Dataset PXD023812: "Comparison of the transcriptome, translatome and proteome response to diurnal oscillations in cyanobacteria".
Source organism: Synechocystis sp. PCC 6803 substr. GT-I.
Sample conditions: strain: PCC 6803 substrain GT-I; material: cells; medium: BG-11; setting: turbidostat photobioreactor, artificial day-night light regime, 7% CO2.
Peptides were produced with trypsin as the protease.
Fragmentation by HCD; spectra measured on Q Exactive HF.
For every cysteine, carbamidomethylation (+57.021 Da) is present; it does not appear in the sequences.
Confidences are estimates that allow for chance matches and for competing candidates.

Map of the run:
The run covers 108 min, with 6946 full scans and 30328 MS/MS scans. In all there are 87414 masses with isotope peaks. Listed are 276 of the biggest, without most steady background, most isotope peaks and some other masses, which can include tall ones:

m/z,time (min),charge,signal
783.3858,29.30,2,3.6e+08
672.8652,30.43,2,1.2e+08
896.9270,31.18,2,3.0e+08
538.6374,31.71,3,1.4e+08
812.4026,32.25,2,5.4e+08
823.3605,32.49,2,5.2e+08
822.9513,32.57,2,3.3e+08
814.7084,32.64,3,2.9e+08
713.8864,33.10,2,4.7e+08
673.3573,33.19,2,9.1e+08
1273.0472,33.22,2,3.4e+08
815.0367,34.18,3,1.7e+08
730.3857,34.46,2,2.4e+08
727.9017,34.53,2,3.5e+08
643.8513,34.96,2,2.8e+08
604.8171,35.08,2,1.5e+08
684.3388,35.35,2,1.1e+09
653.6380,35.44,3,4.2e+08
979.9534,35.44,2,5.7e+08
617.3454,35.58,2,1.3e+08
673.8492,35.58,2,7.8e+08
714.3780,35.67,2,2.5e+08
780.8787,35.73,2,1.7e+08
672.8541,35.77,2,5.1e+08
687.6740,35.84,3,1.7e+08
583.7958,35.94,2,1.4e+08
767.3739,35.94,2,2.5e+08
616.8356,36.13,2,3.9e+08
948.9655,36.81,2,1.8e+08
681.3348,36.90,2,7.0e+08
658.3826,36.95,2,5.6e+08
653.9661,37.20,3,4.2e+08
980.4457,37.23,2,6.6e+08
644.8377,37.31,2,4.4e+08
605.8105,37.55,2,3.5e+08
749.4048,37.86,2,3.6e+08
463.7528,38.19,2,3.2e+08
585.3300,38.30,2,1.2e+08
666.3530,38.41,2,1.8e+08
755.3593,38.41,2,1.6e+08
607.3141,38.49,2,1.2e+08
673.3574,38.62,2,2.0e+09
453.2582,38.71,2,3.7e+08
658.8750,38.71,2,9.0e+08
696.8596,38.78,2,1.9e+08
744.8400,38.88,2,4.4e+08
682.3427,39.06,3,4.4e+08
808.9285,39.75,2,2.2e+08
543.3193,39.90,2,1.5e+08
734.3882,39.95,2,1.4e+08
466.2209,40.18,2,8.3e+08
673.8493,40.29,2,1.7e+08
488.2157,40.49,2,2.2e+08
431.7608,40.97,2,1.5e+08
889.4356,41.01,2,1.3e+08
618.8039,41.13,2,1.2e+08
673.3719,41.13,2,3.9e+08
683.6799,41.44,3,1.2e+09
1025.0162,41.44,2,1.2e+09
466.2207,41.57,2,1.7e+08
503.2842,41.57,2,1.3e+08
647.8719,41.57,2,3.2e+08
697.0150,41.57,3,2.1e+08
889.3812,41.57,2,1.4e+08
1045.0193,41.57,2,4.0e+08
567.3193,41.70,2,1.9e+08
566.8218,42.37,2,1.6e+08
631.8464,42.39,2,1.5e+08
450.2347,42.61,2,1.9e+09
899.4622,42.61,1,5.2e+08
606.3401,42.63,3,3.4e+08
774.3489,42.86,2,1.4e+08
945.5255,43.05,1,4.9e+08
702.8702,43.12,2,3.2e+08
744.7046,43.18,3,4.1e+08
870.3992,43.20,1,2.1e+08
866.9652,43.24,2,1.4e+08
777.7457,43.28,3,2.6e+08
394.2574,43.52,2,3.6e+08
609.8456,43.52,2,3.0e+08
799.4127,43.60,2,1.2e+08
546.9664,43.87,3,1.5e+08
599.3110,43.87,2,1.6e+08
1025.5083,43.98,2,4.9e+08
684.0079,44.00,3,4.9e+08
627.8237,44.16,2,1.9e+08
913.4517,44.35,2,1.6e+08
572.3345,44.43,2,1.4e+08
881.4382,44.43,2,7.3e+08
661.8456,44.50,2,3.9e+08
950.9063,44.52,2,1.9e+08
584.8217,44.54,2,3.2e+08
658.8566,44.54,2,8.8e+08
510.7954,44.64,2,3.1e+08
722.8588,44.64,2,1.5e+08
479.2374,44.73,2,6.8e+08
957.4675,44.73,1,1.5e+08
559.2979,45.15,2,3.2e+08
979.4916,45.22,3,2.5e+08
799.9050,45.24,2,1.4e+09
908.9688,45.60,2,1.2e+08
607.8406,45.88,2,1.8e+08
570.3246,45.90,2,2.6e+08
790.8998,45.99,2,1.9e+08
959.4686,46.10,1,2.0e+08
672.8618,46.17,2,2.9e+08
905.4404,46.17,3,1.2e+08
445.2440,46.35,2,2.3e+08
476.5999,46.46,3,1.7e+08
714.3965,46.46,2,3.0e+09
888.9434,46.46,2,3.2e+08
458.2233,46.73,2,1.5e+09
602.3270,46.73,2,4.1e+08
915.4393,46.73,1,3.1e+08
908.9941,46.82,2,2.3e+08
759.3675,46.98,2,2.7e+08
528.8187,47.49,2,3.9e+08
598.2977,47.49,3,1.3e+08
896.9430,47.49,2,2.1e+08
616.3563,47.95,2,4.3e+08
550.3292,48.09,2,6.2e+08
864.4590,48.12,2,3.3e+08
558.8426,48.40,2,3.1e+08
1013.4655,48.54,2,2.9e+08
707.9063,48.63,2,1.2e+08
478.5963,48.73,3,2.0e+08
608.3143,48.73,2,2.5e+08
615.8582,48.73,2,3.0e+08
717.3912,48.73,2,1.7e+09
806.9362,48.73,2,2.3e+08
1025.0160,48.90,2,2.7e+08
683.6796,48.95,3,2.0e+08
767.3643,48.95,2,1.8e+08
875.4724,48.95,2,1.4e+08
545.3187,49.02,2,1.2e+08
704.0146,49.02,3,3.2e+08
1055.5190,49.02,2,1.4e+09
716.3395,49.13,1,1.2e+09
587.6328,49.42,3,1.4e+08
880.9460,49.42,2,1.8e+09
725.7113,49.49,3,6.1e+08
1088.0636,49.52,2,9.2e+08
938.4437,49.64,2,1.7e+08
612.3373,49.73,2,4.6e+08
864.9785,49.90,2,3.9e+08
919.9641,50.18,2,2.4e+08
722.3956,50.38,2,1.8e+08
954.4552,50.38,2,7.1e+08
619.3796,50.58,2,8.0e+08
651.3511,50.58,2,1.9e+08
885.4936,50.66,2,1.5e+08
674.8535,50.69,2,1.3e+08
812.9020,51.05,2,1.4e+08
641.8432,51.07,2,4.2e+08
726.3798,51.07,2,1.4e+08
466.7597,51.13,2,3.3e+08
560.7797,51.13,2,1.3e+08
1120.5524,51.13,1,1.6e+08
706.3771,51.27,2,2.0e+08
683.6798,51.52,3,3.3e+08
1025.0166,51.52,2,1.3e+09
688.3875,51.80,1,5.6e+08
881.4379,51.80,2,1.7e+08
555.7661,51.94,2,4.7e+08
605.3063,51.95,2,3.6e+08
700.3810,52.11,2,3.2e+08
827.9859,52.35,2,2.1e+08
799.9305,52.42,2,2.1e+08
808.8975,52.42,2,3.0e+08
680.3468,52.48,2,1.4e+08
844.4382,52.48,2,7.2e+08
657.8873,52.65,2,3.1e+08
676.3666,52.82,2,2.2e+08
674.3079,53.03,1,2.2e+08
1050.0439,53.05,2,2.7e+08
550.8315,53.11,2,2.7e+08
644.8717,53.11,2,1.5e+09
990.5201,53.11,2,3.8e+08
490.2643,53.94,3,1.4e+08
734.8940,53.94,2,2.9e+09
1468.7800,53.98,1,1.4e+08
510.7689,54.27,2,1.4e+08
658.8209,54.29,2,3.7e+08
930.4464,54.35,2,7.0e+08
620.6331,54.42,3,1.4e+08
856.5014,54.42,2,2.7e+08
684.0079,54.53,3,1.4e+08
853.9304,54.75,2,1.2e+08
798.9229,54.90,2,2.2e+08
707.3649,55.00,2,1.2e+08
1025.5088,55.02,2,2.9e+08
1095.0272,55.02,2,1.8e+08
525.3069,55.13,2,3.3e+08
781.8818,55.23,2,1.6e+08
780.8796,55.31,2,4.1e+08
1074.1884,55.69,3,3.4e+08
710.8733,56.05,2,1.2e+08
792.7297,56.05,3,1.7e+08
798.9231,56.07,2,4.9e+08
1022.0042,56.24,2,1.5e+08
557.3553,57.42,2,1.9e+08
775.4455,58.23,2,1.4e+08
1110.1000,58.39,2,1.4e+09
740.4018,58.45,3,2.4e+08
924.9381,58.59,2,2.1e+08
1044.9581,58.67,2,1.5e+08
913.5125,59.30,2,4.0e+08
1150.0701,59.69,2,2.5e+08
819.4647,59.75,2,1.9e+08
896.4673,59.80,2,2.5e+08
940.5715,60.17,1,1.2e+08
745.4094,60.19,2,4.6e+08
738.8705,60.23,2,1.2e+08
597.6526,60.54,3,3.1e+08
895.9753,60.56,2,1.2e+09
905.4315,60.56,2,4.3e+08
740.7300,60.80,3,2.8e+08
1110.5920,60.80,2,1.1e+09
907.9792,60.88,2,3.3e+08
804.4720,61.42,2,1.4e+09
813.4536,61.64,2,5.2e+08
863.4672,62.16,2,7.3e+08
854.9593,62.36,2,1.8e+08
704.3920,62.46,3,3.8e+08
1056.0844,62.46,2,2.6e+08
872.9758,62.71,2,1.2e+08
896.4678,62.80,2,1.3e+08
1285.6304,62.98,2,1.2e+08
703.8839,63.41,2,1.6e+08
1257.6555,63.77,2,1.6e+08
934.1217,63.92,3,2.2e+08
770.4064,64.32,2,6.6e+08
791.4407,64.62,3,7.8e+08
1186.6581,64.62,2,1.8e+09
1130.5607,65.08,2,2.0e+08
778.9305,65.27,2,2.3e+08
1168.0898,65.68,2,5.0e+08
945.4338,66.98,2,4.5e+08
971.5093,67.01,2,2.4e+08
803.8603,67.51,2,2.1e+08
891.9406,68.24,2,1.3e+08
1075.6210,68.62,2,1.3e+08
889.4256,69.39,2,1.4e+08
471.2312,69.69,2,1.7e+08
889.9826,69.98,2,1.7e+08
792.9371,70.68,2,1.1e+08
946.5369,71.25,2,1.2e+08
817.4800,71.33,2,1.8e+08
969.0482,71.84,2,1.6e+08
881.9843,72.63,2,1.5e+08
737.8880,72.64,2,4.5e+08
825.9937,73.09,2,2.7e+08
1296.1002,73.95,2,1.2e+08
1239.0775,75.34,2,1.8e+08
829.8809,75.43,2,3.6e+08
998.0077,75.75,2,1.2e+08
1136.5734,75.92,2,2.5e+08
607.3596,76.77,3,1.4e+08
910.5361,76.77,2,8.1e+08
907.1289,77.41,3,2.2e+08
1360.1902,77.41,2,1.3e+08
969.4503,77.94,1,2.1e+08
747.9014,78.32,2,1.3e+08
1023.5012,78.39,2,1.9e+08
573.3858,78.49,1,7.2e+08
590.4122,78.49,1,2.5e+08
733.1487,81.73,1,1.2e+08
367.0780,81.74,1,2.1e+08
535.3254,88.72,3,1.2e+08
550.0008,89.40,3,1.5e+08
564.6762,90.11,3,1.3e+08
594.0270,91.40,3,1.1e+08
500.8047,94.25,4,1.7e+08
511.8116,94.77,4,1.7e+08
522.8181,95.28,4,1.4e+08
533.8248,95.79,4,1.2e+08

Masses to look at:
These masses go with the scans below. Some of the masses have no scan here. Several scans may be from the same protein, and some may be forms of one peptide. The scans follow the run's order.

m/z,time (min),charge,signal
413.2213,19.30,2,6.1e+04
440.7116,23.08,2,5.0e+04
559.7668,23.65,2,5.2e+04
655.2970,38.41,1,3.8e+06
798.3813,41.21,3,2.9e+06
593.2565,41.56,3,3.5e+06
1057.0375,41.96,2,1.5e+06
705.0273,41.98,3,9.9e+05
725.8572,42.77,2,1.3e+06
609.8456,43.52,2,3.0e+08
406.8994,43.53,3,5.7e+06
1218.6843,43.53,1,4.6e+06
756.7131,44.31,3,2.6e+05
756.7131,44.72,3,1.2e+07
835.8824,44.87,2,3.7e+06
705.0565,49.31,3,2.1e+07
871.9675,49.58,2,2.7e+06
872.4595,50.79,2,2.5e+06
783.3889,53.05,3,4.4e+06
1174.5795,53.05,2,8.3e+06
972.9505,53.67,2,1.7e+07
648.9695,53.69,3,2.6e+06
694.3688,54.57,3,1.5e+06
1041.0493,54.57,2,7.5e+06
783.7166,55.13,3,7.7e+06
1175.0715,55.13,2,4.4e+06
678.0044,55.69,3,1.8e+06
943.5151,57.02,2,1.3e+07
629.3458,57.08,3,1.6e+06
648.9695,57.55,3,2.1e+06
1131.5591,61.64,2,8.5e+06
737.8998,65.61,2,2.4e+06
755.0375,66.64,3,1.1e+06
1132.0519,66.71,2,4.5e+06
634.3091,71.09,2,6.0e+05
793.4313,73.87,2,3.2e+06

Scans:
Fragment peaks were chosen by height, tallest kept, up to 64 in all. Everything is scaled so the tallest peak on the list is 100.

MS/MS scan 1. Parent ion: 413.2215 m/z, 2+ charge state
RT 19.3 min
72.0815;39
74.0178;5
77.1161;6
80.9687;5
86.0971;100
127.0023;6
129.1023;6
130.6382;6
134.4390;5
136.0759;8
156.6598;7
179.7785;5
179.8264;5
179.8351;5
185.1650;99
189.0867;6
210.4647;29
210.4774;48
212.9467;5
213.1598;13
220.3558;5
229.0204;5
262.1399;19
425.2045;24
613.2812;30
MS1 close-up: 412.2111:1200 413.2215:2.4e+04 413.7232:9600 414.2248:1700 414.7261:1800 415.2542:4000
Peak labels:
Imm-V	72.0815
Imm-L/I	86.0971
y1-H2O+	129.1023
Imm-Y	136.0759
a2+	185.1650
internal ST	189.0867
b2+	213.1598
y2+	262.1399
y3+	425.2045
y5+	613.2812
Peptide call: LVSTYDK (prob. 0.85)
From: Phycobiliprotein ApcE (apcE, Q55544)

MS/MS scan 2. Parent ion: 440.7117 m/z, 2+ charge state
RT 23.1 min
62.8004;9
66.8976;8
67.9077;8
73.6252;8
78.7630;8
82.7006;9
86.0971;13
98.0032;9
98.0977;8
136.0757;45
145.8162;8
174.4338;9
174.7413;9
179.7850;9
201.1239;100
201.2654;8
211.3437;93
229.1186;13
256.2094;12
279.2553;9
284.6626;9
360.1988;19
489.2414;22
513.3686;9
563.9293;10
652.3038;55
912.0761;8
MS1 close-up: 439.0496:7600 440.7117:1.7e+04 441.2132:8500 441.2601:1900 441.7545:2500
Peak labels:
Imm-L/I	86.0971
Imm-Y	136.0757
a2+	201.1239
b2+	229.1186
y3+	360.1988
y4+	489.2414
y5+	652.3038
Peptide call: DLYEGQR (prob. 0.90)
From: Phycobiliprotein ApcE (apcE, Q55544)

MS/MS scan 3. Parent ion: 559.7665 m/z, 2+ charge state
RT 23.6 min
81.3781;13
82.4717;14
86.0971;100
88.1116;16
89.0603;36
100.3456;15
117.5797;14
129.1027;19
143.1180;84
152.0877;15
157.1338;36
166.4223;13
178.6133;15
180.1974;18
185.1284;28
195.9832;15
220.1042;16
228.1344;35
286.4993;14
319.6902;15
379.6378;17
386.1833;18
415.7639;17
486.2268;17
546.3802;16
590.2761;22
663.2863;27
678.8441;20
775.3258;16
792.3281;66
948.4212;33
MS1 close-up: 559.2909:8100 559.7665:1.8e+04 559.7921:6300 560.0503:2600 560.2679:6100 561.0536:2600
Peak labels:
Imm-L/I	86.0971
a2+	143.1180
b3+	228.1344
y5+	663.2863
y6+	792.3281
y8+	948.4212
Peptide call: GLGVEAQECR (prob. 0.90)
From: Phycobiliprotein ApcE (apcE, Q55544)

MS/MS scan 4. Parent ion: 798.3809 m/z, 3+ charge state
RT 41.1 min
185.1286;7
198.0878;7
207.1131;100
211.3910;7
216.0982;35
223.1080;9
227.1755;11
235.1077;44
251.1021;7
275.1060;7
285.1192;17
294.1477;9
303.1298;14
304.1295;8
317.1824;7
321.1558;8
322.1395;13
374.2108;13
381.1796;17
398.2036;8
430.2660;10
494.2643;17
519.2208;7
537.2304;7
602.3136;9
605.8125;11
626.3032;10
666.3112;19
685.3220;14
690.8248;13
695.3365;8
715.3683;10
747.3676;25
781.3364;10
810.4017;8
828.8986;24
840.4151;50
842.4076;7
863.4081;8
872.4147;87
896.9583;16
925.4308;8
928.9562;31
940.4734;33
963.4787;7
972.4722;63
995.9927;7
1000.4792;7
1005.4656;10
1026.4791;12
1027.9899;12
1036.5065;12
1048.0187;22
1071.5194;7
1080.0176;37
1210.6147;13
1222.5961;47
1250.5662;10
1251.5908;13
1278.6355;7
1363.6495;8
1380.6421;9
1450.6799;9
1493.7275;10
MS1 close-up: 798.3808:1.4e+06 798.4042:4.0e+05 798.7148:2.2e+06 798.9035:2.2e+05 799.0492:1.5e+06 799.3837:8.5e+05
Peak labels:
internal SQ-H2O	198.0878
a2+	207.1131
internal SQ	216.0982
internal YS-CO	223.1080
b2+	235.1077
internal YS	251.1021
internal SQS-H2O	285.1192
y2+	294.1477
internal SQS	303.1298
b3-H2O+	304.1295
y3-CH4SO+	317.1824
b3+	322.1395
y3+	381.1796
y4-CH4SO+	430.2660
y4+	494.2643
b5-H2O+	519.2208
b5+	537.2304
y6-CH4SO+	602.3136
y11++	626.3032
y6+	666.3112
y12++	690.8248
y13-CH4SO++	715.3683
y13++	747.3676
y7+	781.3364
y14++	828.8986
y15-CH4SO++	840.4151
y15-H2O++	863.4081
y15++	872.4147
y16-CH4SO++	896.9583
y16++	928.9562
y17-CH4SO++	940.4734
y17++	972.4722
y18-NH3++	1027.9899
y9+	1036.5065
y19-CH4SO++	1048.0187
y19++	1080.0176
y11+	1251.5908
y12+	1380.6421
y13+	1493.7275
Peptide call: AYSQSISYLESQVRN[Deamidated]GDISM[Oxidation]K (prob. 0.98)
From: Phycobiliprotein ApcE (apcE, Q55544)

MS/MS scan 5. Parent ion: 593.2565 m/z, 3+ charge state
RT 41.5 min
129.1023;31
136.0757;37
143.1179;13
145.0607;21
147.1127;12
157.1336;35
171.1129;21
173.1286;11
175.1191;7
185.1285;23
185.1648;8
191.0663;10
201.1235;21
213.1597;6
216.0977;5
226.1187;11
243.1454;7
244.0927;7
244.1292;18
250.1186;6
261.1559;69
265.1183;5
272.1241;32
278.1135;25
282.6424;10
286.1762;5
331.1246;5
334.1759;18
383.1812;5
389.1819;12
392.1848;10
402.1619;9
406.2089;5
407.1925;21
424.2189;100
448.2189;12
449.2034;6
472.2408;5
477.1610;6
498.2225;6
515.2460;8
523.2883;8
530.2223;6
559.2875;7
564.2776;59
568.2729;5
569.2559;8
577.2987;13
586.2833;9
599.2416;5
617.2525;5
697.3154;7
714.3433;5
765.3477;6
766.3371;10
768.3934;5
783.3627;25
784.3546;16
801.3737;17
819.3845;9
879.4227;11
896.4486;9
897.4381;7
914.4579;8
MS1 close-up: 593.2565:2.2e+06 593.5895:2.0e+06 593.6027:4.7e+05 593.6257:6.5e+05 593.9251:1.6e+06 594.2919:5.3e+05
Peak labels:
Imm-Y	136.0757
y1+	175.1191
a2+	265.1183
y4++	282.6424
b4-H2O+	477.1610
y4+	564.2776
y7+	879.4227
Peptide call: EYSDAFGEDTVPYER (prob. 0.60)
From: Phycobiliprotein ApcE (apcE, Q55544), if the peptide is right

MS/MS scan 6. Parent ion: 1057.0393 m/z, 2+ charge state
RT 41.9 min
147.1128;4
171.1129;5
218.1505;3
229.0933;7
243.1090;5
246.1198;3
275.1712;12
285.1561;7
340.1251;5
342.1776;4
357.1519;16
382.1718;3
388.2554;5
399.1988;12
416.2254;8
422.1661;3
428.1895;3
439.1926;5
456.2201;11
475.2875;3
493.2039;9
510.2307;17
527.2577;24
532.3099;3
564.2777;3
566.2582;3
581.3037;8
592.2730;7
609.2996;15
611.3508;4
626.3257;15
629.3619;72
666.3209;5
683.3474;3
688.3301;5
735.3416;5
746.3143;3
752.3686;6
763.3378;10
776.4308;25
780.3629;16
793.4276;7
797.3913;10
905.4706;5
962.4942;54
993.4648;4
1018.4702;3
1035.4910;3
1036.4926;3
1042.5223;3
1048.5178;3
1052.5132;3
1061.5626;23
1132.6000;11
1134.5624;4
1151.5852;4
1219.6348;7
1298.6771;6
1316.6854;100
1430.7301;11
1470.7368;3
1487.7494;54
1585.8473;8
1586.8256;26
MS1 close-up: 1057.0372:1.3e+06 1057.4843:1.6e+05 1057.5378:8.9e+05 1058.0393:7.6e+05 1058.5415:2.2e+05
Peak labels:
y1+	147.1128
b2+	171.1129
y2+	218.1505
internal NN	229.0933
internal NQ	243.1090
y3+	275.1712
b3+	285.1561
internal NQV	342.1776
internal NNQ	357.1519
b4-NH3+	382.1718
y4+	388.2554
b4+	399.1988
internal VNNQ	456.2201
y5+	475.2875
b5-NH3+	510.2307
b5+	527.2577
y6+	532.3099
b6-NH3+	609.2996
y7-H2O+	611.3508
b6+	626.3257
y7+	629.3619
b7-NH3+	666.3209
b7+	683.3474
y8+	776.4308
b8-NH3+	780.3629
b8+	797.3913
y9+	905.4706
y10+	962.4942
b11-NH3+	1035.4910
b11-NH3+ 13C	1036.4926
parent-NH3++	1048.5178
b11+	1052.5132
y11+	1061.5626
y12+	1132.6000
b12-NH3+	1134.5624
b12+	1151.5852
y13+	1219.6348
y14-H2O+	1298.6771
y14+	1316.6854
y15+	1430.7301
y16+	1487.7494
y17+	1586.8256
Peptide call: AVNNQVGNPSAVGEFPGSLGAK (prob. 0.99)
From: Phycobiliprotein ApcE (apcE, Q55544)

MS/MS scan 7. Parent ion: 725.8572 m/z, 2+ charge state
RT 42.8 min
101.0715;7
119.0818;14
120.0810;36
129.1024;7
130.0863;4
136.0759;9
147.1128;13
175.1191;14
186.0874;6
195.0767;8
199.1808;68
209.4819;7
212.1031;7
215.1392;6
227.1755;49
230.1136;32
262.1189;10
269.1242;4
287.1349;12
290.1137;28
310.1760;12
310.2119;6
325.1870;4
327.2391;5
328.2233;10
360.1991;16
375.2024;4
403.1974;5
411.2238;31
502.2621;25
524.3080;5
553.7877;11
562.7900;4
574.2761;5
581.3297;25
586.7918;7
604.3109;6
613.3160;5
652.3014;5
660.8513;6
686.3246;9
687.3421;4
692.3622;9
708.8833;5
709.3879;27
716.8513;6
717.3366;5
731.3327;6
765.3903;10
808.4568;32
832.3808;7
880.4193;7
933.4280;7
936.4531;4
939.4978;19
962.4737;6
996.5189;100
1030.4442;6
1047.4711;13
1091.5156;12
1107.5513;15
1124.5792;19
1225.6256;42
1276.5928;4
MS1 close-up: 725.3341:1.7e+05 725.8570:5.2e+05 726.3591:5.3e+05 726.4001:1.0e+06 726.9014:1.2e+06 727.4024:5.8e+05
Peak labels:
Imm-Q	101.0715
Imm-F	120.0810
Imm-Y	136.0759
y1+	175.1191
y3+	360.1991
y5+	652.3014
b6+	686.3246
parent-H2O++	716.8513
parent-NH3++	717.3366
y6+	765.3903
y7+	880.4193
b8+	962.4737
b9+	1091.5156
b11+	1276.5928
Peptide call: [Gln->pyro-Glu]-QVFGRDLYEGQR (prob. 0.99)
From: Phycobiliprotein ApcE (apcE, Q55544)
Probable co-eluting peptide: LLTQGMVQGITYK, 2+, precursor 726.40. Ions: y1+ 147.1128, b2+ 227.1755, y2+ 310.1760, b3+ 328.2233, y3+ 411.2238, y4+ 524.3080, y5+ 581.3297, y6+ 709.3879, y7+ 808.4568, y8+ 939.4978, y9+ 996.5189, y10+ 1124.5792, y11+ 1225.6256

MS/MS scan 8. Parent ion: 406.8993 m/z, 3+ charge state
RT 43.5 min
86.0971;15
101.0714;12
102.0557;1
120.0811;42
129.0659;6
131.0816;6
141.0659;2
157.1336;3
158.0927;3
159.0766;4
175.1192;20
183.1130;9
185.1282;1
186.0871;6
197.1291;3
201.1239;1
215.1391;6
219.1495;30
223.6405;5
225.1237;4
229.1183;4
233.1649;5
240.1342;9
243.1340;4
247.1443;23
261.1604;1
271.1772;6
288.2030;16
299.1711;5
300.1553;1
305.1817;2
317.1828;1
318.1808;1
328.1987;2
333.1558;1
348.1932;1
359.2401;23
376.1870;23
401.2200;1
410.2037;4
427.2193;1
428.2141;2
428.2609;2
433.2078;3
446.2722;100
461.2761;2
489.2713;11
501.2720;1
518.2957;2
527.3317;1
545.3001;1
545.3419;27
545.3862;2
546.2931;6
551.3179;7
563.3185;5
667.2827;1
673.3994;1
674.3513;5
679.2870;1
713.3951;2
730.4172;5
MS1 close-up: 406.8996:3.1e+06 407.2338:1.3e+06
Peak labels:
Imm-L/I	86.0971
Imm-Q	101.0714
Imm-E	102.0557
Imm-F	120.0811
internal SA-CO	131.0816
internal SA-H2O	141.0659
internal AI-CO	157.1336
y1-NH3+	158.0927
internal SA	159.0766
y1+	175.1192
internal AI	185.1282
internal GQ	186.0871
internal VE-CO	201.1239
internal EL-CO	215.1391
a2+	219.1495
y4++	223.6405
internal EL-H2O	225.1237
internal VE	229.1183
internal EL	243.1340
b2+	247.1443
y2-NH3+	271.1772
y2+	288.2030
internal LGQ	299.1711
internal ELG	300.1553
y6-H2O++	328.1987
a3+	348.1932
y3+	359.2401
b3+	376.1870
parent-NH3+++	401.2200
internal ELGQ	428.2141
y4-H2O+	428.2609
y4+	446.2722
a4+	461.2761
b4+	489.2713
a5+	518.2957
y5-H2O+	527.3317
y5+	545.3419
b5+	546.2931
y6+	673.3994
b6+	674.3513
y7-NH3+	713.3951
y7+	730.4172
Peptide call: FVELGQVSAIR (prob. 0.99)
From: Phycobiliprotein ApcE (apcE, Q55544)

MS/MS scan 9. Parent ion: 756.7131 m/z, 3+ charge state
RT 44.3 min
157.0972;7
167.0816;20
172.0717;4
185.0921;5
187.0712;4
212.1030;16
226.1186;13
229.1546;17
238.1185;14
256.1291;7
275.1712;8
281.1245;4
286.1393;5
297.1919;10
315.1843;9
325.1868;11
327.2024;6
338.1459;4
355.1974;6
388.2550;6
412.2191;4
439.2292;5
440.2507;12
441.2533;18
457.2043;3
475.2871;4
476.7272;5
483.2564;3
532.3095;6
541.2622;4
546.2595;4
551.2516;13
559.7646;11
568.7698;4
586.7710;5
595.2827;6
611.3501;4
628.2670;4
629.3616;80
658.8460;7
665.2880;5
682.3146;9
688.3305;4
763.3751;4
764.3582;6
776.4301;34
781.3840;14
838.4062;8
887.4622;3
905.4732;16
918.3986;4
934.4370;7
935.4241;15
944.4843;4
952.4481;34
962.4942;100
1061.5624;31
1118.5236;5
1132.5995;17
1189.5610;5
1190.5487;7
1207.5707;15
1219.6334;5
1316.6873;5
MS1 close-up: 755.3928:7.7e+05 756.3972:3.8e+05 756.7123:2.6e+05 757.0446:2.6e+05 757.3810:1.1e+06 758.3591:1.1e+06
Relative to scan 6, this peptide measures about 155.05 Da heavier. The peaks in common include scan 6's y7+, y8+, y9+, y10+, y11+, y12+, y13+ and y14+. Moved by the same mass: scan 6's b5+ to 682.3146 (b7+ here), b6+ to 781.3840 (b8+ here), b7+ to 838.4062 (b9+ here), b8+ to 952.4481 (b10+ here), b11+ to 1207.5707 (b13+ here).
Peak labels:
internal VG	157.0972
internal PS-H2O	167.0816
internal GN	172.0717
internal PS	185.0921
internal GE	187.0712
internal NP	212.1030
b3+	226.1186
internal PSA-H2O	238.1185
internal PSA	256.1291
y3+	275.1712
internal VGE	286.1393
a4+	297.1919
y7++	315.1843
b4+	325.1868
internal PSAV	355.1974
y4+	388.2550
internal PSAVG	412.2191
b5+	439.2292
internal VNN[Deamidated]Q	457.2043
y5+	475.2871
internal PGSLGA	483.2564
y6+	532.3095
internal PSAVGE	541.2622
y7-H2O+	611.3501
y7+	629.3616
y14++	658.8460
b7-NH3+	665.2880
b7+	682.3146
b8-H2O+	763.3751
b8-NH3+	764.3582
y8+	776.4301
b8+	781.3840
b9+	838.4062
y9-H2O+	887.4622
y9+	905.4732
b10-H2O+	934.4370
b10-NH3+	935.4241
y10-H2O+	944.4843
b10+	952.4481
y10+	962.4942
y11+	1061.5624
b12-H2O+	1118.5236
y12+	1132.5995
b13-H2O+	1189.5610
b13-NH3+	1190.5487
b13+	1207.5707
y13+	1219.6334
y14+	1316.6873
Peptide call: GPAVNN[Deamidated]QVGNPSAVGEFPGSLGAK (prob. 0.75); GPAVNNQ[Deamidated]VGNPSAVGEFPGSLGAK (prob. 0.15); GPAVN[Deamidated]NQVGNPSAVGEFPGSLGAK (prob. 0.10)
Too few site-determining ions to place the modification firmly.
From: Phycobiliprotein ApcE (apcE, Q55544)

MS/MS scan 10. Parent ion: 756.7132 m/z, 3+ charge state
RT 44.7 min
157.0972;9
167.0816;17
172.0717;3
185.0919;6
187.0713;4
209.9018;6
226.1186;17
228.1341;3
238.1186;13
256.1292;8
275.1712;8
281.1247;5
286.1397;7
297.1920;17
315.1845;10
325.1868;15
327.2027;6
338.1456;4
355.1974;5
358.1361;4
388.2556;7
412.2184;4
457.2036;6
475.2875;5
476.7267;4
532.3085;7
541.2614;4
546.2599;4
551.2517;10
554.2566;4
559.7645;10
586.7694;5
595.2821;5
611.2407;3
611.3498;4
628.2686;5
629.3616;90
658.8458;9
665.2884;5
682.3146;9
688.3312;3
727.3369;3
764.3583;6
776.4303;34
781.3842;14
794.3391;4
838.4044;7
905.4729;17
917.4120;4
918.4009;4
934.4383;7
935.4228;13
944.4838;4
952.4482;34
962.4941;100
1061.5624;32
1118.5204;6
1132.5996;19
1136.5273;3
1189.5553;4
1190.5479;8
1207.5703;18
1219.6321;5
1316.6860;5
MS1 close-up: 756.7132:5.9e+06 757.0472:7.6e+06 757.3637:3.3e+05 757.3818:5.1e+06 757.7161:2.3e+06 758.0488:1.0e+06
Against scan 6, the neutral mass is about 155.05 Da heavier. Recurring here: that scan's y7+, y8+, y9+, y10+, y11+, y12+, y13+ and y14+. Shifted by that mass: scan 6's b4+ to 554.2566 (b6+ here), b5+ to 682.3146 (b7+ here), b6+ to 781.3842 (b8+ here), b7+ to 838.4044 (b9+ here), b8+ to 952.4482 (b10+ here).
Peak labels:
internal VG	157.0972
internal PS-H2O	167.0816
internal GN	172.0717
internal PS	185.0919
internal GE	187.0713
b3+	226.1186
internal QV	228.1341
internal PSA-H2O	238.1186
internal PSA	256.1292
y3+	275.1712
internal AVN[Deamidated]	286.1397
a4+	297.1920
y7++	315.1845
b4+	325.1868
internal PSAV	355.1974
internal N[Deamidated]NQ	358.1361
y4+	388.2556
internal PSAVG	412.2184
internal VN[Deamidated]NQ	457.2036
y5+	475.2875
y6+	532.3085
internal PSAVGE	541.2614
b6+	554.2566
y7-H2O+	611.3498
y7+	629.3616
y14++	658.8458
b7-NH3+	665.2884
b7+	682.3146
b8-NH3+	764.3583
y8+	776.4303
b8+	781.3842
b9+	838.4044
y9+	905.4729
b10-H2O+	934.4383
b10-NH3+	935.4228
y10-H2O+	944.4838
b10+	952.4482
y10+	962.4941
y11+	1061.5624
b12-H2O+	1118.5204
y12+	1132.5996
b12+	1136.5273
b13-H2O+	1189.5553
b13-NH3+	1190.5479
b13+	1207.5703
y13+	1219.6321
y14+	1316.6860
Peptide call: GPAVN[Deamidated]NQVGNPSAVGEFPGSLGAK (prob. 0.55); GPAVNN[Deamidated]QVGNPSAVGEFPGSLGAK (prob. 0.45)
Too few site-determining ions to place the modification firmly.
From: Phycobiliprotein ApcE (apcE, Q55544)

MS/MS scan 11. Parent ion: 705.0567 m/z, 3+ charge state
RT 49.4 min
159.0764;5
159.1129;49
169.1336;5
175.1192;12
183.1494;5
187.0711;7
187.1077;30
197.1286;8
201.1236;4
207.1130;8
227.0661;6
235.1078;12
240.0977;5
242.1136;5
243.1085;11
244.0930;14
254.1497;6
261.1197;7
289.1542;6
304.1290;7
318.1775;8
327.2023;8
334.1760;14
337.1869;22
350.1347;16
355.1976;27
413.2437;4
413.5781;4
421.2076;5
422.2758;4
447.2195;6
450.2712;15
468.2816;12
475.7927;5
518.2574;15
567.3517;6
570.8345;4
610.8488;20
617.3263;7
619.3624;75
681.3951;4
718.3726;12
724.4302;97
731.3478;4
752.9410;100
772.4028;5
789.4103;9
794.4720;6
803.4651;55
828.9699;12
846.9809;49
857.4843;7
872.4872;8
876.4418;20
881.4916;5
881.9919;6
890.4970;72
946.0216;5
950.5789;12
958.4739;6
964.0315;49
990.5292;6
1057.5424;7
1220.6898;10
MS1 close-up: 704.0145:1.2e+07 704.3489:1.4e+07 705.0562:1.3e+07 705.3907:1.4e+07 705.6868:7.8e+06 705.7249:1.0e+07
Peak labels:
internal TG	159.0764
a2+	159.1129
y1+	175.1192
b2+	187.1077
internal FS-CO	207.1130
internal FS	235.1078
b3+	334.1760
b4+	421.2076
y10++	570.8345
y11-NH3++	610.8488
y11++	619.3624
y13++	724.4302
y14++	752.9410
y15++	803.4651
y16++	846.9809
b9+	876.4418
y17-H2O++	881.4916
y17-NH3++	881.9919
y17++	890.4970
y18++	964.0315
y11-NH3+	1220.6898
Peptide call: SVFSSTGPIPPGFRPINIAR (prob. 0.90)
From: Phycobiliprotein ApcE (apcE, Q55544)
Probable co-eluting peptide: GEYLSGSQLDALSATVAEGNK, 3+, precursor 704.01. Ions: b2+ 187.0711, y3+ 318.1775, b3+ 350.1347, y4+ 447.2195, y5+ 518.2574, y6+ 617.3263, y7+ 718.3726, y8+ 789.4103

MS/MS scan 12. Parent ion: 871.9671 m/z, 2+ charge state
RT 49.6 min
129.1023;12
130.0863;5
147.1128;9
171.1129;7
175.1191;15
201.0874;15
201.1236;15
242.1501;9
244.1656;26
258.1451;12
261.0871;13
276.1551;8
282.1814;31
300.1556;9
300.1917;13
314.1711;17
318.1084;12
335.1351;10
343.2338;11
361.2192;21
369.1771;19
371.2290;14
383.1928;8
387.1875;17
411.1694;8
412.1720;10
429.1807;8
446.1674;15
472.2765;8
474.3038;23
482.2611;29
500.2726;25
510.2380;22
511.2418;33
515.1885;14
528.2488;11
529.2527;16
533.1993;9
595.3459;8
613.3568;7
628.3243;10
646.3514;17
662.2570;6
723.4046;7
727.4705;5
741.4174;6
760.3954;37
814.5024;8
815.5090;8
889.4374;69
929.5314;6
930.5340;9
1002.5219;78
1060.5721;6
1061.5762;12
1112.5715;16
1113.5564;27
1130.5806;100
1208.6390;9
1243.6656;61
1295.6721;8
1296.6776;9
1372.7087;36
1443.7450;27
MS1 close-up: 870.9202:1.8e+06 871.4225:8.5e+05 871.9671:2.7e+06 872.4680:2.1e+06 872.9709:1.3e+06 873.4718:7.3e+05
Peak labels:
internal VA	171.1129
y1+	175.1191
internal AE	201.0874
b2+	201.1236
internal IQ	242.1501
internal SVA	258.1451
b3-H2O+	282.1814
internal VAE	300.1556
b3+	300.1917
internal AEI	314.1711
a4+	343.2338
y3+	361.2192
b4+	371.2290
internal SVAE	387.1875
a5+	472.2765
y4+	474.3038
b5-H2O+	482.2611
b5+	500.2726
b6-H2O+	595.3459
b6+	613.3568
y6+	646.3514
b7-H2O+	723.4046
b7+	741.4174
y7+	760.3954
y8+	889.4374
y9+	1002.5219
y10-H2O+	1112.5715
y10-NH3+	1113.5564
y10+	1130.5806
y11+	1243.6656
y12+	1372.7087
y13+	1443.7450
Peptide call: LSVAEIQLENGDISVR (prob. 0.99)
From: Phycobiliprotein ApcE (apcE, Q55544)

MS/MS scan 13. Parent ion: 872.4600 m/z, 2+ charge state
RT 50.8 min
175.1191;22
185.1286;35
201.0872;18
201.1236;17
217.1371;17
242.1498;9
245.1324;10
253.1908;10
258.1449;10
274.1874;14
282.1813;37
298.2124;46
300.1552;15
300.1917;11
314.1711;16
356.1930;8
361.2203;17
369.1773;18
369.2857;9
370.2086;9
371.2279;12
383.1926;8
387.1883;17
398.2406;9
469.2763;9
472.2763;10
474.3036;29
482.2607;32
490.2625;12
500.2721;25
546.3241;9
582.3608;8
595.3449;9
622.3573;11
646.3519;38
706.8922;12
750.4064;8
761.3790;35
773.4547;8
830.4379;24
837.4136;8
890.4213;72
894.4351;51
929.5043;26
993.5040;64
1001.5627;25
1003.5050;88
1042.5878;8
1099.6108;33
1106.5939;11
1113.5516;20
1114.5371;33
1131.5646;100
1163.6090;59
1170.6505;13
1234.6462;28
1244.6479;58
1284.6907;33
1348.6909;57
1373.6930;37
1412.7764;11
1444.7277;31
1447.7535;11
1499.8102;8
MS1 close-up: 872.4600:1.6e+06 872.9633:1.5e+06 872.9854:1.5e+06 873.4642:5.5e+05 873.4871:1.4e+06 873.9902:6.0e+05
Compared with scan 12, the neutral mass is about 0.99 Da heavier. The peaks in common include that scan's b2+, b3+, b4+, b5+, y1+, y3+, y4+ and y6+. Shifted by that mass: that scan's y7+ to 761.3790, y8+ to 890.4213, y9+ to 1003.5050, y10+ to 1131.5646, y11+ to 1244.6479.
Peak labels:
y1+	175.1191
internal AE	201.0872
b2+	201.1236
internal IQ	242.1498
internal SVA	258.1449
y2+	274.1874
b3-H2O+	282.1813
internal VAE	300.1552
b3+	300.1917
internal AEI	314.1711
y3+	361.2203
b4+	371.2279
internal SVAE	387.1883
a5+	472.2763
y4+	474.3036
b5-H2O+	482.2607
b5+	500.2721
b6-H2O+	595.3449
y6+	646.3519
y7+	761.3790
y8+	890.4213
y9+	1003.5050
y10-H2O+	1113.5516
y10-NH3+	1114.5371
y10+	1131.5646
y11+	1244.6479
y12+	1373.6930
y13+	1444.7277
Peptide call: LSVAEIQLEN[Deamidated]GDISVR (prob. 0.99)
From: Phycobiliprotein ApcE (apcE, Q55544)

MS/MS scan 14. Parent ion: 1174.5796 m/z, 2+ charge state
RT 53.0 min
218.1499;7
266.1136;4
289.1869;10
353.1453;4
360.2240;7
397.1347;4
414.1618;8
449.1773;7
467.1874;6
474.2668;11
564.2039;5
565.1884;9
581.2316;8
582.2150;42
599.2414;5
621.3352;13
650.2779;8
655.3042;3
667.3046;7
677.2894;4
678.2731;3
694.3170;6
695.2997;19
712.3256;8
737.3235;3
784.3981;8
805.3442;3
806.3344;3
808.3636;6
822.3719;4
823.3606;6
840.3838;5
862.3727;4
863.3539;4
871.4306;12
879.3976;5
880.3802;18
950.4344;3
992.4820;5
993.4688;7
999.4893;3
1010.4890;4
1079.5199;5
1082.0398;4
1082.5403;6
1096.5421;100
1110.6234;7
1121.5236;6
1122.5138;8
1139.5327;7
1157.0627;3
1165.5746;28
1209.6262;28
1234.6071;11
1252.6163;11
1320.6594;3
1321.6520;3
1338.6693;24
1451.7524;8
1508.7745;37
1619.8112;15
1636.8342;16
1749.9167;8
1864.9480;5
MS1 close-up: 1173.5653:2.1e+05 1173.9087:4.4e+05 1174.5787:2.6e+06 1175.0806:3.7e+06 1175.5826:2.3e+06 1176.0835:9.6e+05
Peak labels:
y2+	218.1499
b3-NH3+	266.1136
y3+	289.1869
b4-NH3+	353.1453
y4+	360.2240
internal PSND	414.1618
b5-NH3+	467.1874
y5+	474.2668
b6-H2O+	581.2316
b6-NH3+	582.2150
b6+	599.2414
y6+	621.3352
internal PSNDIQ	655.3042
b7-H2O+	694.3170
b7-NH3+	695.2997
b7+	712.3256
internal PQSYFN	737.3235
y7+	784.3981
b8-H2O+	822.3719
b8-NH3+	823.3606
b8+	840.3838
y8+	871.4306
b9-H2O+	879.3976
b9-NH3+	880.3802
b10-H2O+	992.4820
b10-NH3+	993.4688
y9+	999.4893
b10+	1010.4890
y10-NH3+	1079.5199
y20++	1082.0398
y20++ 13C	1082.5403
y10+	1096.5421
b11-H2O+	1121.5236
b11-NH3+	1122.5138
b11+	1139.5327
parent-H2O++	1165.5746
y11+	1209.6262
b12-H2O+	1234.6071
b12+	1252.6163
y12-H2O+	1320.6594
y12-NH3+	1321.6520
y12+	1338.6693
y13+	1451.7524
y14+	1508.7745
y15-NH3+	1619.8112
y15+	1636.8342
y16+	1749.9167
y17+	1864.9480
Peptide call: QGPSNDIQGLELPQSYFNAAAK (prob. 0.99)
From: Phycobiliprotein ApcE (apcE, Q55544)

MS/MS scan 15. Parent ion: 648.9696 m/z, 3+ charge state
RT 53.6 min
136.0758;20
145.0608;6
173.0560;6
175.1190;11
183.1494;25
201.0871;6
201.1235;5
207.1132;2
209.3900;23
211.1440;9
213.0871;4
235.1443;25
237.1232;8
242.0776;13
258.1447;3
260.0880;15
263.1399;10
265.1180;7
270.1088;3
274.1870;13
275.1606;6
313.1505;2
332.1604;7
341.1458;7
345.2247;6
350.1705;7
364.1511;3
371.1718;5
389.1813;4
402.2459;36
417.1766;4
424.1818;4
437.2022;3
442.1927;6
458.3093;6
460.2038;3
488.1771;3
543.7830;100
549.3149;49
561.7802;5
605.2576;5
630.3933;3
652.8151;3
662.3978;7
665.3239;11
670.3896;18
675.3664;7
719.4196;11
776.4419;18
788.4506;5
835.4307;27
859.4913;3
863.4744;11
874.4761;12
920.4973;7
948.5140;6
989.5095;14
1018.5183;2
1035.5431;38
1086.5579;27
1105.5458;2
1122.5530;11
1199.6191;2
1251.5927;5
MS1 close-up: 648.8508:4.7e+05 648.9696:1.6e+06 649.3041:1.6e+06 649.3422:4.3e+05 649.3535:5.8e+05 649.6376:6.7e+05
Peak labels:
Imm-Y	136.0758
a2+	145.0608
b2+	173.0560
y1+	175.1190
b3-H2O+	242.0776
b3+	260.0880
y5++	275.1606
b4-H2O+	341.1458
y3+	345.2247
internal YAE	364.1511
y4+	402.2459
b5-H2O+	442.1927
b5+	460.2038
y5+	549.3149
y12++	561.7802
b6-H2O+	605.2576
y14-H2O++	652.8151
y6+	662.3978
y7+	719.4196
y8+	776.4419
y9+	863.4744
y10+	920.4973
y12+	1122.5530
y13+	1251.5927
Peptide call: N[Deamidated]GSVTYAESN[Deamidated]GSGGLFGGLR (prob. 0.98)
From: Phycobiliprotein ApcE (apcE, Q55544)

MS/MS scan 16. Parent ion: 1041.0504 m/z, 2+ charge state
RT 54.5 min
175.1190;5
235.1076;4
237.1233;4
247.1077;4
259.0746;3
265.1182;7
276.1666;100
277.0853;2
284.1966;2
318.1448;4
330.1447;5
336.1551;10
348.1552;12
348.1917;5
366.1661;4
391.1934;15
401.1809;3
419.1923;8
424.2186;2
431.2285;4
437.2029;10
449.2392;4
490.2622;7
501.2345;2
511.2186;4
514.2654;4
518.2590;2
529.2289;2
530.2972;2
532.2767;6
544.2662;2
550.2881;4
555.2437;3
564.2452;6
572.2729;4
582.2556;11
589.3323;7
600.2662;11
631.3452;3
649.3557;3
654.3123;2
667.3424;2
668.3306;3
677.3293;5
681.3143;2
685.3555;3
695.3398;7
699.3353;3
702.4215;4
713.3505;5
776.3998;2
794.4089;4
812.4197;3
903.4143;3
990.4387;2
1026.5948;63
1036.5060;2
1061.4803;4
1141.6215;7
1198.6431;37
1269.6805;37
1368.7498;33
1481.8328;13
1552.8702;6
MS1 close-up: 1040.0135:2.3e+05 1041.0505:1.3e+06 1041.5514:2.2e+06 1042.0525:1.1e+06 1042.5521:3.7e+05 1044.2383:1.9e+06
Peak labels:
y1+	175.1190
internal YA	235.1076
a2+	237.1233
b2-H2O+	247.1077
b2+	265.1182
y2+	276.1666
internal AIV	284.1966
internal TYA-H2O	318.1448
internal TYA	336.1551
b3-H2O+	348.1552
internal YAI	348.1917
b3+	366.1661
y3+	391.1934
internal TTYA	437.2029
internal TYAI	449.2392
y4+	490.2622
a4+	501.2345
b4-H2O+	511.2186
b4+	529.2289
a5+	572.2729
b5-H2O+	582.2556
y5+	589.3323
b5+	600.2662
a6+	685.3555
b6-H2O+	695.3398
y6+	702.4215
b6+	713.3505
b7-H2O+	794.4089
b7+	812.4197
y9+	1026.5948
y10+	1141.6215
y11+	1198.6431
y12+	1269.6805
y13+	1368.7498
y14+	1481.8328
y15+	1552.8702
Peptide call: YTTYAIVAGDPNIIVVN[Deamidated]TR (prob. 0.99)
From: Phycobiliprotein ApcE (apcE, Q55544)

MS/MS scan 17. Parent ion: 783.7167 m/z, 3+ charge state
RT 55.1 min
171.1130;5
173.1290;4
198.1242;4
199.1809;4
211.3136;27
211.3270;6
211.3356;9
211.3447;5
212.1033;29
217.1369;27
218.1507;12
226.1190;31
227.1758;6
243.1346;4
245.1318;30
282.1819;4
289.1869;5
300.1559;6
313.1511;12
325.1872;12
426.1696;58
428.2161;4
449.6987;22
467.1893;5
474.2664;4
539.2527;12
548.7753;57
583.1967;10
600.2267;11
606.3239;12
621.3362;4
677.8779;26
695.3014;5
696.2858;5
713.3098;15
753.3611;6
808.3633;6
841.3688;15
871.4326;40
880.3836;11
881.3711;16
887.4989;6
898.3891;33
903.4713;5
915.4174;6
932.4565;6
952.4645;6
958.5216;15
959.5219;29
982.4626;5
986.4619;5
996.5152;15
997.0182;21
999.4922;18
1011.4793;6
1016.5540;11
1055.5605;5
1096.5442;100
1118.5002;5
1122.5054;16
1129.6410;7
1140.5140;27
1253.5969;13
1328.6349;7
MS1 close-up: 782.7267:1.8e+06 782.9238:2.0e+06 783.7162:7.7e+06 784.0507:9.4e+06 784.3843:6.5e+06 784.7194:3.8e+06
Compared with scan 14, this peptide measures about 0.98 Da heavier. The peaks in common include scan 14's y2+, y3+, y5+, y6+, y8+, y9+ and y10+. Shifted by that mass: scan 14's b6+ to 600.2267, b7+ to 713.3098, b8+ to 841.3688, b10+ to 1011.4793, b11+ to 1140.5140.
Peak labels:
internal GL	171.1130
internal PQ-CO	198.1242
y2+	218.1507
internal PQ	226.1190
internal LE	243.1346
y3+	289.1869
internal GLE	300.1559
internal PQS	313.1511
internal QGLE	428.2161
b5-H2O+	467.1893
y5+	474.2664
y10++	548.7753
b6-NH3+	583.1967
b6+	600.2267
y6+	621.3362
b7-H2O+	695.3014
b7-NH3+	696.2858
b7+	713.3098
b8+	841.3688
y8+	871.4326
b9-H2O+	880.3836
b9-NH3+	881.3711
b9+	898.3891
y9-NH3+	982.4626
y9+	999.4922
b10+	1011.4793
y10+	1096.5442
b11-H2O+	1122.5054
b11+	1140.5140
b12+	1253.5969
Peptide call: QGPSN[Deamidated]DIQGLELPQSYFNAAAK (prob. 0.90)
From: Phycobiliprotein ApcE (apcE, Q55544)

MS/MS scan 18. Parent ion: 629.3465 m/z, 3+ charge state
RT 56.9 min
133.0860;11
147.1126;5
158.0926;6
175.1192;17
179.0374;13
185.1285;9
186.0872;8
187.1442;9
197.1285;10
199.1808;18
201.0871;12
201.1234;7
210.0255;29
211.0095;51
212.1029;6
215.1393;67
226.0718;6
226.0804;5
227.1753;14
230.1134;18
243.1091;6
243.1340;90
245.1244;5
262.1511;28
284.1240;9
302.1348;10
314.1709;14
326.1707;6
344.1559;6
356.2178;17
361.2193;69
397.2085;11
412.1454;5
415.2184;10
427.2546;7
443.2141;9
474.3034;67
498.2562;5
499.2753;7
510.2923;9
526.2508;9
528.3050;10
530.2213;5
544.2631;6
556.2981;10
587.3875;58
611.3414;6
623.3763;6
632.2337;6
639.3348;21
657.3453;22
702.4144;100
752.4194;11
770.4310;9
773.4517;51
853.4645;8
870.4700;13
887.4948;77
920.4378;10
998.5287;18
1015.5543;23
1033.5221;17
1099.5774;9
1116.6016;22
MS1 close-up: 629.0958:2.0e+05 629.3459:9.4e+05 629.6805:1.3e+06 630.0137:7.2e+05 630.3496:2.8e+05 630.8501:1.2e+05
Peak labels:
y1-NH3+	158.0926
y1+	175.1192
internal IA	185.1285
internal NA	186.0872
internal LI-CO	199.1808
internal AE	201.0871
internal TQ-H2O	212.1029
a2+	215.1393
internal LI	227.1753
internal TQ	230.1134
internal QN	243.1091
b2+	243.1340
y2-NH3+	245.1244
y2+	262.1511
internal AET-H2O	284.1240
internal AET	302.1348
internal EIA	314.1709
internal TQN	344.1559
b3+	356.2178
y3+	361.2193
internal IAET	415.2184
b4+	427.2546
internal EIAE	443.2141
y4+	474.3034
y9-H2O++	499.2753
a5+	528.3050
b5+	556.2981
y5+	587.3875
b6-H2O+	639.3348
b6+	657.3453
y6+	702.4144
b7-H2O+	752.4194
b7+	770.4310
y7+	773.4517
b8-H2O+	853.4645
y8-NH3+	870.4700
y8+	887.4948
y9-NH3+	998.5287
y9+	1015.5543
y10-NH3+	1099.5774
y10+	1116.6016
Peptide call: LEIAETLTQNADLIVSR (prob. 0.99)
From: Phycobiliprotein ApcE (apcE, Q55544)

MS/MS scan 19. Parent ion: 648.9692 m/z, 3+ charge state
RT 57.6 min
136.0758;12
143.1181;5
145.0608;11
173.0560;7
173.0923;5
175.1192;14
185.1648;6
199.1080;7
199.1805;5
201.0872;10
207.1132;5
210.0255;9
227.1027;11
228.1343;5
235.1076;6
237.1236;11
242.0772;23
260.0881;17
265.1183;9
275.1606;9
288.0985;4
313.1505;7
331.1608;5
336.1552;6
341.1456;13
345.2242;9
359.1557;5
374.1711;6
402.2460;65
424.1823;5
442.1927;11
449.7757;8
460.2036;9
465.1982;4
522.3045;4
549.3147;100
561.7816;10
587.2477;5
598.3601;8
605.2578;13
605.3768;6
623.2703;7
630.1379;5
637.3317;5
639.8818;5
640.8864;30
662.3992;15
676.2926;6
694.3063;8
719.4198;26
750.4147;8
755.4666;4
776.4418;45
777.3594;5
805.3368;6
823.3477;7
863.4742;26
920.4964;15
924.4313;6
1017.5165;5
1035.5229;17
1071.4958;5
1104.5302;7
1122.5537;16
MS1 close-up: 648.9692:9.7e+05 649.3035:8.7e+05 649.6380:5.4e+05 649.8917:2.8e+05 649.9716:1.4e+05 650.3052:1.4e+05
Same precursor as scan 15, but 4 min later. Shared peaks include scan 15's y5++, y6+, y7+, y8+, y9+, y10+, y12+ and y12++.
Peak labels:
Imm-Y	136.0758
a2+	145.0608
b2+	173.0560
internal AE-CO	173.0923
y1+	175.1192
internal AE	201.0872
internal YA-CO	207.1132
internal GGL	228.1343
internal YA	235.1076
internal TY-CO	237.1236
b3-H2O+	242.0772
b3+	260.0881
internal TY	265.1183
y5++	275.1606
a4+	331.1608
internal TYA	336.1552
b4-H2O+	341.1456
y3+	345.2242
b4+	359.1557
y4+	402.2460
b5-H2O+	442.1927
b5+	460.2036
internal TYAE	465.1982
y5+	549.3147
y12++	561.7816
b6-H2O+	605.2578
b6+	623.2703
y6+	662.3992
b7-H2O+	676.2926
b7+	694.3063
y7+	719.4198
y8+	776.4418
b8-H2O+	805.3368
b8+	823.3477
y9+	863.4742
y10+	920.4964
y11-H2O+	1017.5165
y11+	1035.5229
y12+	1122.5537
Peptide call: N[Deamidated]GSVTYAESN[Deamidated]GSGGLFGGLR (prob. 0.99)
From: Phycobiliprotein ApcE (apcE, Q55544)

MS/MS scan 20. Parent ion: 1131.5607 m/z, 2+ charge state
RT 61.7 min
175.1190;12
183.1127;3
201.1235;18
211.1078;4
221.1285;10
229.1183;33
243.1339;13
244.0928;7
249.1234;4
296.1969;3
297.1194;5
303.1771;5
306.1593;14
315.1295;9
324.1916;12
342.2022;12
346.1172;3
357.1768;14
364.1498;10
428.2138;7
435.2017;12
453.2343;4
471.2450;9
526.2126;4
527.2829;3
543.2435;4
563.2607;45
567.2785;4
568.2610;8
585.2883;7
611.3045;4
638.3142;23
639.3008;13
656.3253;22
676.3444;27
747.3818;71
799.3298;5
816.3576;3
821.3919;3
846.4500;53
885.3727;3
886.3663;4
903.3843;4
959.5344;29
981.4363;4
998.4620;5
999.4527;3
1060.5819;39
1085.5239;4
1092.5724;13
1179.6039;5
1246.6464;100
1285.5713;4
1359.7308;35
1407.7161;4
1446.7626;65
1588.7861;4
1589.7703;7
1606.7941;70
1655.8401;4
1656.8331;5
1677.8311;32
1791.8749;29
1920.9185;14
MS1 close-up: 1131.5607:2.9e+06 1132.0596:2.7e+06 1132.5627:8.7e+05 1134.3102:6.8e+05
Peak labels:
y1+	175.1190
a2+	201.1235
b2-H2O+	211.1078
b2+	229.1183
internal IE	243.1339
internal EN	244.0928
internal ENA-H2O	297.1194
y2+	306.1593
internal ENA	315.1295
b3-H2O+	324.1916
b3+	342.2022
internal NAC	346.1172
internal IEN	357.1768
internal IENA	428.2138
y3+	435.2017
b4-H2O+	453.2343
b4+	471.2450
y4+	563.2607
b5-H2O+	567.2785
b5-NH3+	568.2610
b5+	585.2883
b6-H2O+	638.3142
b6-NH3+	639.3008
b6+	656.3253
y5+	676.3444
y6+	747.3818
b7-NH3+	799.3298
b7+	816.3576
y7+	846.4500
b8-H2O+	885.3727
b8-NH3+	886.3663
b8+	903.3843
y8+	959.5344
b9-H2O+	998.4620
b9-NH3+	999.4527
y9+	1060.5819
y11+	1246.6464
b12-H2O+	1285.5713
y12+	1359.7308
y13+	1446.7626
y14-H2O+	1588.7861
y14-NH3+	1589.7703
y14+	1606.7941
y15+	1677.8311
y16+	1791.8749
y17+	1920.9185
Peptide call: EVIENACSIDATIVAIQEMR (prob. 0.99)
From: Phycobiliprotein ApcE (apcE, Q55544)

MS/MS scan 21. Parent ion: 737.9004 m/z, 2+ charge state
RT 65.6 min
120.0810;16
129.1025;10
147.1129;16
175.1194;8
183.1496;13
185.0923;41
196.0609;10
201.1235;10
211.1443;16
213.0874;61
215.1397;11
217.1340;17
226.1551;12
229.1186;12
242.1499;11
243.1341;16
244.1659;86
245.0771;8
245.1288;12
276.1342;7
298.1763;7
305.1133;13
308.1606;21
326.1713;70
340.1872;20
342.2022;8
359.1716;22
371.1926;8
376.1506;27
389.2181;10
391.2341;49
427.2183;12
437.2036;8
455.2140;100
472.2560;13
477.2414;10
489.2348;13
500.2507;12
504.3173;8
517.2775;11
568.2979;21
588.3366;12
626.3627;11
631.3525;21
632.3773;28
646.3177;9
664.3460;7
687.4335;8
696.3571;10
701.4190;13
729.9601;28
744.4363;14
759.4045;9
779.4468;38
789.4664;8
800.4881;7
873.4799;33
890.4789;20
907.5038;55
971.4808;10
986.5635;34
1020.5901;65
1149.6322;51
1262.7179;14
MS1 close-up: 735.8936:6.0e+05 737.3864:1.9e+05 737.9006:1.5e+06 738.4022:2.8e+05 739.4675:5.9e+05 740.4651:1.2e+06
Peak labels:
Imm-F	120.0810
y1-H2O+	129.1025
y1+	147.1129
internal PL-CO	183.1496
a2+	185.0923
internal PL	211.1443
b2+	213.0874
internal LE-CO	215.1397
internal FP-CO	217.1340
y2-H2O+	226.1551
internal IQ	242.1499
internal LE	243.1341
y2+	244.1659
internal FP	245.1288
internal QF	276.1342
a3+	298.1763
b3-H2O+	308.1606
b3+	326.1713
internal PLE	340.1872
internal EIQ	371.1926
internal IQF	389.2181
y3+	391.2341
a4+	427.2183
b4-H2O+	437.2036
b4+	455.2140
y4+	504.3173
b5+	568.2979
y6+	632.3773
b6+	696.3571
y7+	779.4468
y8-NH3+	890.4789
y8+	907.5038
b9+	971.4808
y9+	1020.5901
y10+	1149.6322
y11+	1262.7179
Peptide call: DPLEIQFGAIFPK (prob. 0.99)
From: Phycobiliprotein ApcE (apcE, Q55544)

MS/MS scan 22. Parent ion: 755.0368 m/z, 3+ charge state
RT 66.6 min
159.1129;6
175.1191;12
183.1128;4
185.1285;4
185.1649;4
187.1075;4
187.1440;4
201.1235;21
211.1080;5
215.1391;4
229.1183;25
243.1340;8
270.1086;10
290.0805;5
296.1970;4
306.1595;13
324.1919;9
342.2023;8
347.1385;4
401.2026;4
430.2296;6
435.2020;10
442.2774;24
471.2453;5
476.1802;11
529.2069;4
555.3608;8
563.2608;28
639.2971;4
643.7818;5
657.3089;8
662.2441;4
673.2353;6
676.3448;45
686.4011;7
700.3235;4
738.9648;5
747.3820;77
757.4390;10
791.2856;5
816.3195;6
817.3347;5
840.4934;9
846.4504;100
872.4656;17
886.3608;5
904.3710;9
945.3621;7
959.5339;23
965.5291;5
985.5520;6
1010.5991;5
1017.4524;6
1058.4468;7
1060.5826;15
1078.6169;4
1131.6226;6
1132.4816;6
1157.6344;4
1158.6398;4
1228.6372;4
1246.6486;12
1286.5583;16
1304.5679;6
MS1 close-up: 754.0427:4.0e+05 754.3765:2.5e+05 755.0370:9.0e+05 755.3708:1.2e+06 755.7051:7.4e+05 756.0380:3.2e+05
Relative to scan 20, the neutral mass is about 0.98 Da heavier. Recurring here: that scan's y3+, y4+, y5+, y6+, y7+, y8+, y9+ and y11+. Moved by the same mass: that scan's b6+ to 657.3089, b7+ to 817.3347, b8+ to 904.3710.
Peak labels:
y1+	175.1191
internal AI	185.1285
internal TI-CO	187.1440
a2+	201.1235
b2-H2O+	211.1080
internal TI	215.1391
b2+	229.1183
internal IE	243.1340
y2+	306.1595
b3-H2O+	324.1919
b3+	342.2023
internal IDAT	401.2026
y3+	435.2020
b4+	471.2453
internal CSID	476.1802
y4+	563.2608
b6-H2O+	639.2971
b6+	657.3089
y5+	676.3448
y6+	747.3820
b7+	817.3347
y7+	846.4504
b8-H2O+	886.3608
b8+	904.3710
y8+	959.5339
b9+	1017.4524
y9+	1060.5826
y10+	1131.6226
b10+	1132.4816
y11-H2O+	1228.6372
y11+	1246.6486
b12-H2O+	1286.5583
b12+	1304.5679
Peptide call: EVIEN[Deamidated]ACSIDATIVAIQEMR (prob. 0.98)
From: Phycobiliprotein ApcE (apcE, Q55544)

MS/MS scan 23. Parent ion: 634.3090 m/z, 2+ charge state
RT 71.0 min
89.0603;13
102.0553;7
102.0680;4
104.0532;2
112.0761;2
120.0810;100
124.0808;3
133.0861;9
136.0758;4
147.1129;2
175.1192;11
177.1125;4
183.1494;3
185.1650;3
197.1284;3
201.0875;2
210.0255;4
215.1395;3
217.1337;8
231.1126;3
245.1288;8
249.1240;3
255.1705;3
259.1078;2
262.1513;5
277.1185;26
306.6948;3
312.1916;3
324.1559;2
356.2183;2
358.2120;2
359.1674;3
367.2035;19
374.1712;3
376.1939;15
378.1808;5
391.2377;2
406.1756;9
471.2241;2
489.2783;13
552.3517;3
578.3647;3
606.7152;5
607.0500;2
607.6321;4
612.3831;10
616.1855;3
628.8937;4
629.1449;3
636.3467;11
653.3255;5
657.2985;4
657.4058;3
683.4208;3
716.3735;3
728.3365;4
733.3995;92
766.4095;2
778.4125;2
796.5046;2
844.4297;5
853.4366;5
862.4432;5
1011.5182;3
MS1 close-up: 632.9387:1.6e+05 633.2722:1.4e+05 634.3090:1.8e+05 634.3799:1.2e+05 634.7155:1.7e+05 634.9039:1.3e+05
Peak labels:
Imm-E	102.0553
Imm-F	120.0810
y1+	175.1192
internal PF-CO	217.1337
a2+	231.1126
internal PF	245.1288
internal FE-CO	249.1240
b2+	259.1078
y2+	262.1513
internal FE	277.1185
internal PFI	358.2120
y3-NH3+	359.1674
y6++	367.2035
internal FEP	374.1712
y3+	376.1939
a3+	378.1808
b3+	406.1756
y4+	489.2783
y5+	636.3467
y6-NH3+	716.3735
y6+	733.3995
y7-H2O+	844.4297
y7+	862.4432
Peptide call: [Gln->pyro-Glu]-QFFEPFINSR (prob. 0.99)
From: Phycobiliprotein ApcE (apcE, Q55544)

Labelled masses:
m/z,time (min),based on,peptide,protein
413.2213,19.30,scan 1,LVSTYDK,apcE
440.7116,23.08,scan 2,DLYEGQR,apcE
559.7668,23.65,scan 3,GLGVEAQECR,apcE
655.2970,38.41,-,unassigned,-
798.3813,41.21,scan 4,AYSQSISYLESQVRN[Deamidated]GDISM[Oxidation]K,apcE
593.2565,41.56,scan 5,EYSDAFGEDTVPYER (uncertain),"apcE, if the peptide is right"
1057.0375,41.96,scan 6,AVNNQVGNPSAVGEFPGSLGAK,apcE
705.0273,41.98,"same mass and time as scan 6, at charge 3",AVNNQVGNPSAVGEFPGSLGAK,apcE
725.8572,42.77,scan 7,[Gln->pyro-Glu]-QVFGRDLYEGQR,apcE
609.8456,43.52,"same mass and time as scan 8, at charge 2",FVELGQVSAIR,apcE
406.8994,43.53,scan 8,FVELGQVSAIR,apcE
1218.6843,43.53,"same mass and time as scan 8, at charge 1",FVELGQVSAIR,apcE
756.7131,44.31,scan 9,GPAVNN[Deamidated]QVGNPSAVGEFPGSLGAK (site uncertain),apcE
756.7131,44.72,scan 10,GPAVN[Deamidated]NQVGNPSAVGEFPGSLGAK (site uncertain),apcE
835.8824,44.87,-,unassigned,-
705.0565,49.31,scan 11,SVFSSTGPIPPGFRPINIAR,apcE
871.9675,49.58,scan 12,LSVAEIQLENGDISVR,apcE
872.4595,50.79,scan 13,LSVAEIQLEN[Deamidated]GDISVR,apcE
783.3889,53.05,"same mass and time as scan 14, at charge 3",QGPSNDIQGLELPQSYFNAAAK,apcE
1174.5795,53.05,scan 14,QGPSNDIQGLELPQSYFNAAAK,apcE
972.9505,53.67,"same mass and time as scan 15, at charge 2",N[Deamidated]GSVTYAESN[Deamidated]GSGGLFGGLR,apcE
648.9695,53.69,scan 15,N[Deamidated]GSVTYAESN[Deamidated]GSGGLFGGLR,apcE
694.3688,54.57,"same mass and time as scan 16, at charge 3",YTTYAIVAGDPNIIVVN[Deamidated]TR,apcE
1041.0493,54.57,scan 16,YTTYAIVAGDPNIIVVN[Deamidated]TR,apcE
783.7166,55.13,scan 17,QGPSN[Deamidated]DIQGLELPQSYFNAAAK,apcE
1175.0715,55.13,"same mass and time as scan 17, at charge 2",QGPSN[Deamidated]DIQGLELPQSYFNAAAK,apcE
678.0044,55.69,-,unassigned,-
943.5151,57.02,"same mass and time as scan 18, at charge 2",LEIAETLTQNADLIVSR,apcE
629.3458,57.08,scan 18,LEIAETLTQNADLIVSR,apcE
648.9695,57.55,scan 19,N[Deamidated]GSVTYAESN[Deamidated]GSGGLFGGLR,apcE
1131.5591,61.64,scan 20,EVIENACSIDATIVAIQEMR,apcE
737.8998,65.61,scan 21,DPLEIQFGAIFPK,apcE
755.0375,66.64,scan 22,EVIEN[Deamidated]ACSIDATIVAIQEMR,apcE
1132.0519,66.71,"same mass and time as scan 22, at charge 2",EVIEN[Deamidated]ACSIDATIVAIQEMR,apcE
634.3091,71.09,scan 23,[Gln->pyro-Glu]-QFFEPFINSR,apcE
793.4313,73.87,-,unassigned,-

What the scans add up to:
- Scans 1, 2, 3, 4, 6, 7, 8, 9, 10, 11, 12, 13, 14, 15, 16, 17, 18, 19, 20, 21, 22 and 23: 17 peptides of Phycobiliprotein ApcE (apcE, Q55544). These scans cover residues 54-70, 104-143, 162-180, 184-203, 242-263, 297-317, 332-341, 400-409, 452-464, 488-511, 549-576, 691-701 and 726-732 of its 896 residues. Scan 5 may belong here too.